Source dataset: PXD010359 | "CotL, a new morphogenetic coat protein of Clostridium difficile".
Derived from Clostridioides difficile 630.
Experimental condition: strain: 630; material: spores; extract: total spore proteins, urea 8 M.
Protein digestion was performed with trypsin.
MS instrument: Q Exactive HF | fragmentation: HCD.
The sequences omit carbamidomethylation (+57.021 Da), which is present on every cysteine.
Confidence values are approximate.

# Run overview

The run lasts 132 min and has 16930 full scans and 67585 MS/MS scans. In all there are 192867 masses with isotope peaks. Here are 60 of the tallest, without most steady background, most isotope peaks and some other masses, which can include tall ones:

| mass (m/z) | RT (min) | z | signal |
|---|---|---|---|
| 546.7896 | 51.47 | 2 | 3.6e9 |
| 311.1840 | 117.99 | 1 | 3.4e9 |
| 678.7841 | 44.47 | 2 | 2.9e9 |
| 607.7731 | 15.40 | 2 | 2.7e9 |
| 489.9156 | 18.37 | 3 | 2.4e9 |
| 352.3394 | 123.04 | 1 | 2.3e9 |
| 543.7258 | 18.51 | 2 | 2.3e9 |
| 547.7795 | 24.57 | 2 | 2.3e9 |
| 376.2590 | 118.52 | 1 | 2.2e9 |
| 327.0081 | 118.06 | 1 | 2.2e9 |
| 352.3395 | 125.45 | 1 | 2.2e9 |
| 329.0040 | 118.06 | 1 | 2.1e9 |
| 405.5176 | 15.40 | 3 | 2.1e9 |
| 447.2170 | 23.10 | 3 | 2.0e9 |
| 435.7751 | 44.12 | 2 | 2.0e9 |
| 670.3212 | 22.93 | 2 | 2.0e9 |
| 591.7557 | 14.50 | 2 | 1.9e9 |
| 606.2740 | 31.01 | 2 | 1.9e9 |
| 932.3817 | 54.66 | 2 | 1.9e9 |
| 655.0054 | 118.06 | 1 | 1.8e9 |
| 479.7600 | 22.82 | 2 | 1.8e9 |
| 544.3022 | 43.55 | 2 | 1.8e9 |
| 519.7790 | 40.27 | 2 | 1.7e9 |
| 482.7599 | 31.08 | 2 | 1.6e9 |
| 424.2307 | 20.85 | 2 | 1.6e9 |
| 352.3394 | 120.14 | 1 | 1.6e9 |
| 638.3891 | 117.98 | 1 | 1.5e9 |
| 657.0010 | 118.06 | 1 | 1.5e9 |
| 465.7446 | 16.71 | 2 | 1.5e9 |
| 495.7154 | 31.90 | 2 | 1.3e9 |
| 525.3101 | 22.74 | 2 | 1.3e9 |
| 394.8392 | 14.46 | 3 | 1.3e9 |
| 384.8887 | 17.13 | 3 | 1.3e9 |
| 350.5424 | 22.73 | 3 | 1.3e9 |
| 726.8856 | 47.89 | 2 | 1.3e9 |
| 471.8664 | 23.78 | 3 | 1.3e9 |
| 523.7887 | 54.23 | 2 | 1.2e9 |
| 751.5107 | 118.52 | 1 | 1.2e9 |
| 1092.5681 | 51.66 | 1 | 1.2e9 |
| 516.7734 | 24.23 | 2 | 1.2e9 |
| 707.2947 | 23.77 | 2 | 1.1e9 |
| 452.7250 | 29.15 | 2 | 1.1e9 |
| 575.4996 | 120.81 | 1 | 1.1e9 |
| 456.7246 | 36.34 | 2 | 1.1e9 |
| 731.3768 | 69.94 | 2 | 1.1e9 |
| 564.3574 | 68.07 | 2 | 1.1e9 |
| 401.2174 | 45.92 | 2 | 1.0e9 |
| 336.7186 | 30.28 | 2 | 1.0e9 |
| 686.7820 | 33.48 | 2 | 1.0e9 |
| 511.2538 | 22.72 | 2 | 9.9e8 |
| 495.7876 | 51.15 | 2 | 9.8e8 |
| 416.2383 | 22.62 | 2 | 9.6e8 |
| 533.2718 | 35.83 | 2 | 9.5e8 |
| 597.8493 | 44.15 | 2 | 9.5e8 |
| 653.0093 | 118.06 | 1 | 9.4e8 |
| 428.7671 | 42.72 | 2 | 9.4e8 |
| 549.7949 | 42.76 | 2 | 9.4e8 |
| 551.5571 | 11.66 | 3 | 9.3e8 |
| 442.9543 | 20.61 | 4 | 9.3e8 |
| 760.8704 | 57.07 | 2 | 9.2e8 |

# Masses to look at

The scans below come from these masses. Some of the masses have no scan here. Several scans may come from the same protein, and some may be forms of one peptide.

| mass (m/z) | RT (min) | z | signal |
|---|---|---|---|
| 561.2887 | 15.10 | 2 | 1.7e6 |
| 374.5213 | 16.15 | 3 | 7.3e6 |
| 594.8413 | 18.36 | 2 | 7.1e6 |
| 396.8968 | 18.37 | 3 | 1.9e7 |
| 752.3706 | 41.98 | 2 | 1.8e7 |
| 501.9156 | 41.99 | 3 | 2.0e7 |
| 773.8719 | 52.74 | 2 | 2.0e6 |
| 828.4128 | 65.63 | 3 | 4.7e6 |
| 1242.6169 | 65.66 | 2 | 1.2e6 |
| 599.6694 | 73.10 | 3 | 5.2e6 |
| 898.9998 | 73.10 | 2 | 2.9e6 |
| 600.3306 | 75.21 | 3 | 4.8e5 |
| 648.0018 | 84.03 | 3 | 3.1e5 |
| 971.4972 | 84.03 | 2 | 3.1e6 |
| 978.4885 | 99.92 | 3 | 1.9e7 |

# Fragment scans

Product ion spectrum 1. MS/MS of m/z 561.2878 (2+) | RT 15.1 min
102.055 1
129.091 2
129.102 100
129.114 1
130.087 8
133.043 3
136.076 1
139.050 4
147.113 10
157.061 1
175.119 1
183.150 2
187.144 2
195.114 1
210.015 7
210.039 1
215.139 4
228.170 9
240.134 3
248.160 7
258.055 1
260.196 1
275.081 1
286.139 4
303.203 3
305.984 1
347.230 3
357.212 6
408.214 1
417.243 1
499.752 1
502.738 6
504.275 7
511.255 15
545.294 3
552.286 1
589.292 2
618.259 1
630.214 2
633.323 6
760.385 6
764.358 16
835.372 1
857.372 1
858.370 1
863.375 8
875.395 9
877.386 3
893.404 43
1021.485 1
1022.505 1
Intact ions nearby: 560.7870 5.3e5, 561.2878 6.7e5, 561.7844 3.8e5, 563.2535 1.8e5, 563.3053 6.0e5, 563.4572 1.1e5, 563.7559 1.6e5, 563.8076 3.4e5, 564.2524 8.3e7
Peak labels: 147.11 (y1) | 303.20 (y3) | 417.24 (y4) | 504.28 (y5) | 633.32 (y6) | 764.36 (y7) | 893.40 (y8) | 1021.49 (y9) | 511.26 (y9++) | 228.17 (b2) | 357.21 (b3) | 875.40 (b8) | 129.10 (y1-H2O) | 130.09 (y1-NH3) | 502.74 (y9-NH3++) | 857.37 (b8-H2O) | 858.37 (b8-NH3) | 102.06 (Imm-E)
Matches:
1. VKEMESNGVK as its M+1 isotope (very high, 99%)
Protein: Aminotransferase (aspC, Q18CJ7)

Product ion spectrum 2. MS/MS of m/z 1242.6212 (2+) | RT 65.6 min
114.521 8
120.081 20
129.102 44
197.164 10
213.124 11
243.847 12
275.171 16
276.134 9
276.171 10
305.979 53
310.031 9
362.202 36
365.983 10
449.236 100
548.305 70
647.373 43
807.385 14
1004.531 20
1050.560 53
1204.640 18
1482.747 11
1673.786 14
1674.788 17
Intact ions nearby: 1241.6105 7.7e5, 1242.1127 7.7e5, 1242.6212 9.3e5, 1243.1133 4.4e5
Peak labels: 275.17 (y3) | 362.20 (y4) | 449.24 (y5) | 548.31 (y6) | 647.37 (y7) | 1004.53 (y10) | 1204.64 (y12) | 129.10 (y1-H2O)
Matches:
1. KLIEENNCNYSIDEIVVSSGAK as its M+2 isotope (high, 85%)
Protein: Aminotransferase (aspC, Q18CJ7)

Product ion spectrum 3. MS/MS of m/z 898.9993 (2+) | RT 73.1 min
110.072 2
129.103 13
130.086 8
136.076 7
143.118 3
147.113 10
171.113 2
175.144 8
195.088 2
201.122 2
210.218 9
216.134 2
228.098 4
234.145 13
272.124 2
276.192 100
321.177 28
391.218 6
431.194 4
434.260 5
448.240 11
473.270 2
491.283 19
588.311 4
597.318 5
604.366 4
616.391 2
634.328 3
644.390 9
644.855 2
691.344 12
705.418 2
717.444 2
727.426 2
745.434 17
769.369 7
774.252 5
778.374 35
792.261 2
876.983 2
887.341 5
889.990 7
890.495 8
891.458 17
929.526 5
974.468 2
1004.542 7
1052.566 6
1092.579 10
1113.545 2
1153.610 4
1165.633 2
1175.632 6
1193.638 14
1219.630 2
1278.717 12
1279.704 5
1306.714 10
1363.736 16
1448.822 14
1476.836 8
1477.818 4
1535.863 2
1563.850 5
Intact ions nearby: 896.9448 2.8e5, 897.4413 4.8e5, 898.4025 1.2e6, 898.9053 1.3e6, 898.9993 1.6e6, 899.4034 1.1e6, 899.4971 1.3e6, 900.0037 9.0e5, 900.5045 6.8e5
Peak labels: 147.11 (y1) | 234.15 (y2) | 321.18 (y3) | 434.26 (y4) | 491.28 (y5) | 604.37 (y6) | 705.42 (y7) | 1052.57 (y10) | 1153.61 (y11) | 644.39 (b5) | 745.43 (b6) | 929.53 (b8) | 1092.58 (b9) | 1193.64 (b10) | 597.32 (b10++) | 1306.71 (b11) | 1363.74 (b12) | 1476.84 (b13) | 1563.85 (b14) | 129.10 (y1-H2O) | 130.09 (y1-NH3) | 216.13 (y2-H2O) | 473.27 (y5-H2O) | 727.43 (b6-H2O) | 1175.63 (b10-H2O) | 588.31 (b10-H2O++) | 644.86 (b11-H2O++) | 616.39 (a5) | 717.44 (a6) | 1165.63 (a10) | 1278.72 (a11) | 1448.82 (a13) | 1535.86 (a14) | 889.99 (prec-H2O++) | 890.50 (prec-NH3++) | 143.12 (internal IG-CO) | 171.11 (internal IG) | 201.12 (internal IS) | 136.08 (Imm-Y)
Matches:
1. RLNFITPSYTIGISSK (very high, 99%)
Protein: Aminotransferase (aspC, Q18CJ7)

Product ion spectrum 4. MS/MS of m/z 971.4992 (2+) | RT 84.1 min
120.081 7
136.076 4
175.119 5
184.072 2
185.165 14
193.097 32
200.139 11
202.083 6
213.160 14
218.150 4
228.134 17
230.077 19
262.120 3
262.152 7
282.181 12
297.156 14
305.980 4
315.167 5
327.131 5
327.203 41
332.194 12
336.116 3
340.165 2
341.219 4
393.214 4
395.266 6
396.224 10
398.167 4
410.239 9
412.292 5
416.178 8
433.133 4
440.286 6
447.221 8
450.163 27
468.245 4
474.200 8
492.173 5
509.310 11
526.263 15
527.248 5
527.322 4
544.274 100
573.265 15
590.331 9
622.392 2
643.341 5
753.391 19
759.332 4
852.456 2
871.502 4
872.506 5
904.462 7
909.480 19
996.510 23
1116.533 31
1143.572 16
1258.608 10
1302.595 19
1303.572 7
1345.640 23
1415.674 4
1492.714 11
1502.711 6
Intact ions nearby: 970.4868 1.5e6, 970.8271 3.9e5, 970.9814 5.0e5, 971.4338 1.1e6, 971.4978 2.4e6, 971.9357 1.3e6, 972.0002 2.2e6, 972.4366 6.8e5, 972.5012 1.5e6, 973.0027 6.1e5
Peak labels: 218.15 (y2) | 332.19 (y3) | 447.22 (y4) | 544.27 (y5) | 643.34 (y6) | 904.46 (y8) | 1116.53 (y10) | 1302.60 (y12) | 1415.67 (y13) | 1502.71 (y14) | 213.16 (b2) | 327.20 (b3) | 440.29 (b4) | 527.32 (b5) | 200.14 (y2-H2O) | 315.17 (y3-NH3) | 527.25 (y5-NH3) | 509.31 (b5-H2O) | 622.39 (b6-H2O) | 185.17 (a2) | 412.29 (a4) | 202.08 (internal N[+0.9840]N-CO) | 228.13 (internal IN) | 230.08 (internal N[+0.9840]N) | 262.12 (internal FN) | 327.13 (internal PN[+0.9840]N) | 341.22 (internal INL) | 398.17 (internal PN[+0.9840]NA) | 474.20 (internal PDFN) | 573.27 (internal PDFNV) | 120.08 (Imm-F)
Matches:
1. VINLSIGEPDFNVPN[+0.9840]NAK (high, 95%)
2. VINLSIGEPDFNVPNN[+0.9840]AK (very low, 5%)
Positional isomers that this scan does not fully resolve.
Protein: Aminotransferase (aspC, Q18CJ7)

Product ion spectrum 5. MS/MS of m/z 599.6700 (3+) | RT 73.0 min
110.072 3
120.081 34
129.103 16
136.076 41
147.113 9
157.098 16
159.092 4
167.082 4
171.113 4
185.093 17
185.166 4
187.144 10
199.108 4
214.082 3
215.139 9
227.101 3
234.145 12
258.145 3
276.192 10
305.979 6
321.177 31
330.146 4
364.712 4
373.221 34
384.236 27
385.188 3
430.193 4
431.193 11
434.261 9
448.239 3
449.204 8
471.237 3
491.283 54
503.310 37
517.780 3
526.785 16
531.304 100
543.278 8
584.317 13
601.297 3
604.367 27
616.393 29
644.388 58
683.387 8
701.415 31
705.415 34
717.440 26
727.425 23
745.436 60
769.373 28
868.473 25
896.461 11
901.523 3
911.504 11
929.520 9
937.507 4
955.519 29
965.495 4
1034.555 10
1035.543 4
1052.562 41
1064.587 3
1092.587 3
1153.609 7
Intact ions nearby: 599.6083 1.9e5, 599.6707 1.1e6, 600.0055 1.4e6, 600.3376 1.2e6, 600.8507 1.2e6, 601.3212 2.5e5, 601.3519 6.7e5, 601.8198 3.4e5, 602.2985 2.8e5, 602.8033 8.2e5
The same neutral mass as scan 3, in a different charge state and at about the same time. Shared peaks include scan 3's y2, y3, y4, y5, y6, y7, y10 and y11.
Peak labels: 147.11 (y1) | 234.15 (y2) | 321.18 (y3) | 434.26 (y4) | 491.28 (y5) | 604.37 (y6) | 705.42 (y7) | 868.47 (y8) | 955.52 (y9) | 1052.56 (y10) | 526.79 (y10++) | 1153.61 (y11) | 384.24 (b3) | 531.30 (b4) | 644.39 (b5) | 745.44 (b6) | 373.22 (b6++) | 929.52 (b8) | 1092.59 (b9) | 129.10 (y1-H2O) | 937.51 (y9-H2O) | 1034.56 (y10-H2O) | 1035.54 (y10-NH3) | 517.78 (y10-H2O++) | 727.43 (b6-H2O) | 364.71 (b6-NH3++) | 911.50 (b8-H2O) | 503.31 (a4) | 616.39 (a5) | 717.44 (a6) | 901.52 (a8) | 1064.59 (a9) | 157.10 (internal PS-CO) | 167.08 (internal PS-H2O) | 171.11 (internal IG) | 185.09 (internal PS) | 187.14 (internal IT-CO) | 199.11 (internal TP) | 215.14 (internal IT) | 258.15 (internal GIS) | 449.20 (internal TPSY) | 120.08 (Imm-F) | 136.08 (Imm-Y)
Matches:
1. RLNFITPSYTIGISSK (very high, 99%)
Protein: Aminotransferase (aspC, Q18CJ7)

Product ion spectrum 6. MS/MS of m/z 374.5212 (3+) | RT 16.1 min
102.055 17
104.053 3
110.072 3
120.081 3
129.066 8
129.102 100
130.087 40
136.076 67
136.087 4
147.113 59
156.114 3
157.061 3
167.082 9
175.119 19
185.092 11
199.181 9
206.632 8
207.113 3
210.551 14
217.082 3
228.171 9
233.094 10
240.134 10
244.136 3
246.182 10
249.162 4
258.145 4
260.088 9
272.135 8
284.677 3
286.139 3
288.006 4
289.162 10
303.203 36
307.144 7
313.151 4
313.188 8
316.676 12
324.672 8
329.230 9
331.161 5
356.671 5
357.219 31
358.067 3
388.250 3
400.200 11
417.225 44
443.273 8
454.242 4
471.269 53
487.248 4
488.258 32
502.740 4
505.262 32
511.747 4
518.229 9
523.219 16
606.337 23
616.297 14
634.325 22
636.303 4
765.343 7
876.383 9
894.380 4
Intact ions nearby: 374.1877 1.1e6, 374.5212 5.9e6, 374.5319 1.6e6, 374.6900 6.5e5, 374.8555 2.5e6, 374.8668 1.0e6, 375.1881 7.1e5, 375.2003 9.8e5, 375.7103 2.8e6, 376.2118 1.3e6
Peak labels: 147.11 (y1) | 246.18 (y2) | 303.20 (y3) | 505.26 (y5) | 765.34 (y7) | 894.38 (y8) | 511.75 (y9++) | 228.17 (b2) | 357.22 (b3) | 488.26 (b4) | 876.38 (b8) | 129.10 (y1-H2O) | 130.09 (y1-NH3) | 487.25 (y5-H2O) | 616.30 (y6-H2O) | 502.74 (y9-H2O++) | 260.09 (internal SN[+0.9840]G) | 518.23 (internal KEME) | 102.06 (Imm-E) | 104.05 (Imm-M)
Matches:
1. VKEMESN[+0.9840]GVK (very high, 99%)
Protein: Aminotransferase (aspC, Q18CJ7)

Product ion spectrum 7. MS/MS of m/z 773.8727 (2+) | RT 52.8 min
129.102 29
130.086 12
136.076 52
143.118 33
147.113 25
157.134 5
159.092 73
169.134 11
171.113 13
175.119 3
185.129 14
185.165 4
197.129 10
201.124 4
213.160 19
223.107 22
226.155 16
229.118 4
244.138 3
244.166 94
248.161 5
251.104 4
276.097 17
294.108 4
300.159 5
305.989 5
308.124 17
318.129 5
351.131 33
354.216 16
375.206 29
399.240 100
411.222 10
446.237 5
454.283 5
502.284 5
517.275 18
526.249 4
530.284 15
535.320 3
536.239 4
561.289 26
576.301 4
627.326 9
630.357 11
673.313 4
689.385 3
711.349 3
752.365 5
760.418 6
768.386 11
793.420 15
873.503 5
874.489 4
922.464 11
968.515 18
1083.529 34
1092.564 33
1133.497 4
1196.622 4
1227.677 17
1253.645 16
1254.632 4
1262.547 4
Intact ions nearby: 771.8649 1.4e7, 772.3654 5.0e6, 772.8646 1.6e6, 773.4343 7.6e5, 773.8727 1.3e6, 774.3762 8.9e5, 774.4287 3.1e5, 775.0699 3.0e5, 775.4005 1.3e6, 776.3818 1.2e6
Peak labels: 147.11 (y1) | 248.16 (y2) | 411.22 (y3) | 526.25 (y4) | 768.39 (y6) | 968.52 (y8) | 1083.53 (y9) | 1196.62 (y10) | 1253.65 (y11) | 627.33 (y11++) | 294.11 (b2) | 351.13 (b3) | 129.10 (y1-H2O) | 130.09 (y1-NH3) | 276.10 (b2-H2O) | 136.08 (Imm-Y)
Matches:
1. [+43.0058]-SYGIDSLNKDYTK (high, 85%)
Protein: Aminotransferase (aspC, Q18CJ7)

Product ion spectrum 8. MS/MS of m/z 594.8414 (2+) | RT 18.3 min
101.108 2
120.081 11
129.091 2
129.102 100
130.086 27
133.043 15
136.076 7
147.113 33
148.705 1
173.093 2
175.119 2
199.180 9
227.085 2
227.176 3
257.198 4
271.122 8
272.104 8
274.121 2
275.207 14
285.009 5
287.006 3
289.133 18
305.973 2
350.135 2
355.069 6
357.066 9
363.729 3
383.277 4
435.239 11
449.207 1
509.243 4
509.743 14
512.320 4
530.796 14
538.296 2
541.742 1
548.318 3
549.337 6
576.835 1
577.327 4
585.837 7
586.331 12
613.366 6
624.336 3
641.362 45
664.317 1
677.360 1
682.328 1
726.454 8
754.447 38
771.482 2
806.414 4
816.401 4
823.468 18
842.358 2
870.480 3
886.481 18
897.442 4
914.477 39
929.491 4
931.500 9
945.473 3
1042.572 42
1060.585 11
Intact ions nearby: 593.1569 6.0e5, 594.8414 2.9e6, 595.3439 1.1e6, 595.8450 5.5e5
Peak labels: 147.11 (y1) | 275.21 (y2) | 435.24 (y3) | 548.32 (y4) | 677.36 (y5) | 806.41 (y6) | 538.30 (y8++) | 227.18 (b2) | 383.28 (b3) | 512.32 (b4) | 641.36 (b5) | 754.45 (b6) | 914.48 (b7) | 1042.57 (b8) | 129.10 (y1-H2O) | 130.09 (y1-NH3) | 257.20 (y2-H2O) | 624.34 (b5-NH3) | 897.44 (b7-NH3) | 199.18 (a2) | 613.37 (a5) | 726.45 (a6) | 886.48 (a7) | 585.84 (prec-H2O++) | 586.33 (prec-NH3++) | 274.12 (internal IC) | 289.13 (internal CK) | 101.11 (Imm-K) | 133.04 (Imm-C(cam))
Matches:
1. ILREEICKK (very high, 99%)
Protein: Aminotransferase (aspC, Q18CJ7)

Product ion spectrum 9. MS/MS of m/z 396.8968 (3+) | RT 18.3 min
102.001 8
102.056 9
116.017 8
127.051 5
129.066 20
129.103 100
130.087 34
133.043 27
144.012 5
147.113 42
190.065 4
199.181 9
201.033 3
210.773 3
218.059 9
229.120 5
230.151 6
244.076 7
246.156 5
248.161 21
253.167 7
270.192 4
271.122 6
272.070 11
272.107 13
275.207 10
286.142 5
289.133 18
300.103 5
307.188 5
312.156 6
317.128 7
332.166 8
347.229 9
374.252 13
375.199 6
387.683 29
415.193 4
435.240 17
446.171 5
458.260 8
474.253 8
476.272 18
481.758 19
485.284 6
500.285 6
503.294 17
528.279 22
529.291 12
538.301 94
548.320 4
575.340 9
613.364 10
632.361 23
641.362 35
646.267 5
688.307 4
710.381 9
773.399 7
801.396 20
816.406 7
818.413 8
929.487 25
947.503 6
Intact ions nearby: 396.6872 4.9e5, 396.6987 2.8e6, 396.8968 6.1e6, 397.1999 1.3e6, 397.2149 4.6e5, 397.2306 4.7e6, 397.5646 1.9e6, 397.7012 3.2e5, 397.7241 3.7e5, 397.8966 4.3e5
The same neutral mass as scan 8, in a different charge state and at about the same time. The peaks in common include that scan's b5, y1, y2, y3, y4 and y8++.
Peak labels: 147.11 (y1) | 275.21 (y2) | 435.24 (y3) | 548.32 (y4) | 481.76 (y7++) | 538.30 (y8++) | 641.36 (b5) | 129.10 (y1-H2O) | 130.09 (y1-NH3) | 529.29 (y8-H2O++) | 199.18 (a2) | 613.36 (a5) | 415.19 (internal REE) | 528.28 (internal LREE) | 102.06 (Imm-E) | 133.04 (Imm-C(cam))
Matches:
1. ILREEICKK (very high, 99%)
Protein: Aminotransferase (aspC, Q18CJ7)

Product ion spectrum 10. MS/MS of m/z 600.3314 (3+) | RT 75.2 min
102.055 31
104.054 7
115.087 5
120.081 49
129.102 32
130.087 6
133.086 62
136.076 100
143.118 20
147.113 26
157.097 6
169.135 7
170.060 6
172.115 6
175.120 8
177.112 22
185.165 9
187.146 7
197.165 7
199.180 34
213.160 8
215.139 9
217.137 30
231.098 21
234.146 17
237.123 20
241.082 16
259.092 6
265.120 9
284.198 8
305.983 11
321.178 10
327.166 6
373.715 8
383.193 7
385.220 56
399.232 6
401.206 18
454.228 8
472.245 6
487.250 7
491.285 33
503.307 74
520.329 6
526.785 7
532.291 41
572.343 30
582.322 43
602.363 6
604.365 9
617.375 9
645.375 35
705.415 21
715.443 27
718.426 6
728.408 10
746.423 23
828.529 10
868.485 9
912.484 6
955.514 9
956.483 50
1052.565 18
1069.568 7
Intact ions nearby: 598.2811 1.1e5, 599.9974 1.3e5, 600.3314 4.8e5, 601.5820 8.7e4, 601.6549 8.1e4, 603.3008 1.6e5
Peak labels: 147.11 (y1) | 234.15 (y2) | 321.18 (y3) | 491.29 (y5) | 604.37 (y6) | 705.42 (y7) | 868.49 (y8) | 955.51 (y9) | 1052.57 (y10) | 526.79 (y10++) | 385.22 (b3) | 532.29 (b4) | 645.38 (b5) | 746.42 (b6) | 373.72 (b6++) | 129.10 (y1-H2O) | 130.09 (y1-NH3) | 728.41 (b6-H2O) | 617.38 (a5) | 718.43 (a6) | 187.15 (internal IT-CO) | 215.14 (internal IT) | 237.12 (internal YT-CO) | 265.12 (internal YT) | 284.20 (internal IGI) | 120.08 (Imm-F) | 136.08 (Imm-Y)
Matches:
1. RLN[+0.9840]FITPSYTIGISSK as its M+1 isotope (high, 90%)
Protein: Aminotransferase (aspC, Q18CJ7)

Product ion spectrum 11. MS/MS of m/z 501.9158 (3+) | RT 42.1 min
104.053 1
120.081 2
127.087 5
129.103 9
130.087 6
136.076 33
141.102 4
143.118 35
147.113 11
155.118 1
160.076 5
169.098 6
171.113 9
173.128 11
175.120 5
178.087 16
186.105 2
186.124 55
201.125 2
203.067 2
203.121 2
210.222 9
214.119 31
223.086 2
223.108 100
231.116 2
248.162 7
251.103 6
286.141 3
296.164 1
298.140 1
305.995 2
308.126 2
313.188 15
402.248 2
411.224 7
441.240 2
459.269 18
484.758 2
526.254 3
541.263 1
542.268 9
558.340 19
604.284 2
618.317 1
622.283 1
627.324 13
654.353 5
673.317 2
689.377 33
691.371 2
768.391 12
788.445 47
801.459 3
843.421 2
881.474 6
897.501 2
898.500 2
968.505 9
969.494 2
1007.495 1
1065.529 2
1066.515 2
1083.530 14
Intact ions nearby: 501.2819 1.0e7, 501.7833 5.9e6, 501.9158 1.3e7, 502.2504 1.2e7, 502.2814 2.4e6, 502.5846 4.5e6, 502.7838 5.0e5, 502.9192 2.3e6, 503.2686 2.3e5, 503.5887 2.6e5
Compared with scan 7, the neutral mass is about 43.01 Da lighter. Recurring here: scan 7's y1, y2, y3, y4, y6, y8, y9 and y11++. Shifted by that mass: that scan's b2 to 251.10, b3 to 308.13.
Peak labels: 147.11 (y1) | 248.16 (y2) | 411.22 (y3) | 526.25 (y4) | 654.35 (y5) | 768.39 (y6) | 881.47 (y7) | 441.24 (y7++) | 968.51 (y8) | 484.76 (y8++) | 1083.53 (y9) | 542.27 (y9++) | 627.32 (y11++) | 251.10 (b2) | 308.13 (b3) | 129.10 (y1-H2O) | 130.09 (y1-NH3) | 1065.53 (y9-H2O) | 1066.52 (y9-NH3) | 618.32 (y11-H2O++) | 223.11 (a2) | 286.14 (internal GID) | 136.08 (Imm-Y)
Matches:
1. SYGIDSLNKDYTK (very high, 99%)
Protein: Aminotransferase (aspC, Q18CJ7)
Further peaks fit a co-eluting peptide: NVVMVGGVAR [z=2] - 175.12 (y1) | 214.12 (b2) | 313.19 (b3) | 402.25 (y4) | 459.27 (y5) | 558.34 (y6) | 689.38 (y7) | 788.45 (y8)

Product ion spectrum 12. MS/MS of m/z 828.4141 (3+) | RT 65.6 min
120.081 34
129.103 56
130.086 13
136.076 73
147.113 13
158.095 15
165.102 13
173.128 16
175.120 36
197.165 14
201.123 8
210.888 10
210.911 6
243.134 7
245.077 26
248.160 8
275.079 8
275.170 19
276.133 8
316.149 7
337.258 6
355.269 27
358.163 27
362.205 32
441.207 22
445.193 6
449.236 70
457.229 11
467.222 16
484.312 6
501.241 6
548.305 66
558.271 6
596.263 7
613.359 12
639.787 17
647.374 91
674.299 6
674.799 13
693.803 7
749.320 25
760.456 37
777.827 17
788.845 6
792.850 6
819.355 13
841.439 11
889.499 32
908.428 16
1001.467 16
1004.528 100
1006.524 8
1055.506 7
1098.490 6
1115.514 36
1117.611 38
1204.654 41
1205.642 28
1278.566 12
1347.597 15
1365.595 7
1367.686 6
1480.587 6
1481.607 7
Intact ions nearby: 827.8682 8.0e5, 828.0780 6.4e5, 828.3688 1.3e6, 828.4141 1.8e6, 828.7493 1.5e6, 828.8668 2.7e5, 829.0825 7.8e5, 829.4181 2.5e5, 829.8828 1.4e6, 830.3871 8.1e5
Peak labels: 147.11 (y1) | 275.17 (y3) | 362.21 (y4) | 449.24 (y5) | 548.31 (y6) | 647.37 (y7) | 760.46 (y8) | 889.50 (y9) | 1004.53 (y10) | 1117.61 (y11) | 1204.65 (y12) | 1367.69 (y13) | 355.27 (b3) | 484.31 (b4) | 613.36 (b5) | 841.44 (b7) | 1001.47 (b8) | 501.24 (b8++) | 1115.51 (b9) | 558.27 (b9++) | 1278.57 (b10) | 639.79 (b10++) | 1365.60 (b11) | 129.10 (y1-H2O) | 130.09 (y1-NH3) | 201.12 (y2-NH3) | 337.26 (b3-H2O) | 1098.49 (b9-NH3) | 1347.60 (b11-H2O) | 674.30 (b11-H2O++) | 674.80 (b11-NH3++) | 788.85 (b13-NH3++) | 243.13 (internal IE) | 245.08 (internal DE) | 275.08 (internal NC) | 316.15 (internal SID) | 358.16 (internal IDE) | 445.19 (internal SIDE) | 457.23 (internal DEIV) | 136.08 (Imm-Y)
Matches:
1. KLIEENNCNYSIDEIVVSSGAK as its M+1 isotope (very high, 99%)
Protein: Aminotransferase (aspC, Q18CJ7)

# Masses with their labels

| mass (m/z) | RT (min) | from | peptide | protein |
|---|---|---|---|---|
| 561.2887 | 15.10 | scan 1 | VKEMESNGVK as its M+1 isotope | aspC |
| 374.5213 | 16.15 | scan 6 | VKEMESN[+0.9840]GVK | aspC |
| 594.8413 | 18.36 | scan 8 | ILREEICKK | aspC |
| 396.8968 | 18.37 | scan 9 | ILREEICKK | aspC |
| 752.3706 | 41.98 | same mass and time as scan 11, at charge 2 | SYGIDSLNKDYTK | aspC |
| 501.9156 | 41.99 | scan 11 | SYGIDSLNKDYTK | aspC |
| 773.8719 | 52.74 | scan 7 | [+43.0058]-SYGIDSLNKDYTK | aspC |
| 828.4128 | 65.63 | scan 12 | KLIEENNCNYSIDEIVVSSGAK as its M+1 isotope | aspC |
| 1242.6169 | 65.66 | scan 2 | KLIEENNCNYSIDEIVVSSGAK as its M+2 isotope | aspC |
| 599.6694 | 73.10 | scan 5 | RLNFITPSYTIGISSK | aspC |
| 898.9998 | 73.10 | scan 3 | RLNFITPSYTIGISSK | aspC |
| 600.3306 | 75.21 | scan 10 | RLN[+0.9840]FITPSYTIGISSK as its M+1 isotope | aspC |
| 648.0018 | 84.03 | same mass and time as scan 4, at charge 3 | VINLSIGEPDFNVPN[+0.9840]NAK (site uncertain) | aspC |
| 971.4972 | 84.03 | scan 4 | VINLSIGEPDFNVPN[+0.9840]NAK (site uncertain) | aspC |
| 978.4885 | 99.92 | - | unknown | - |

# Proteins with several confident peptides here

- Scans 1, 2, 3, 4, 5, 6, 7, 8, 9, 10, 11 and 12: 6 peptides of Aminotransferase (aspC, Q18CJ7). These scans cover residues 5-61 and 70-99 of its 394 residues.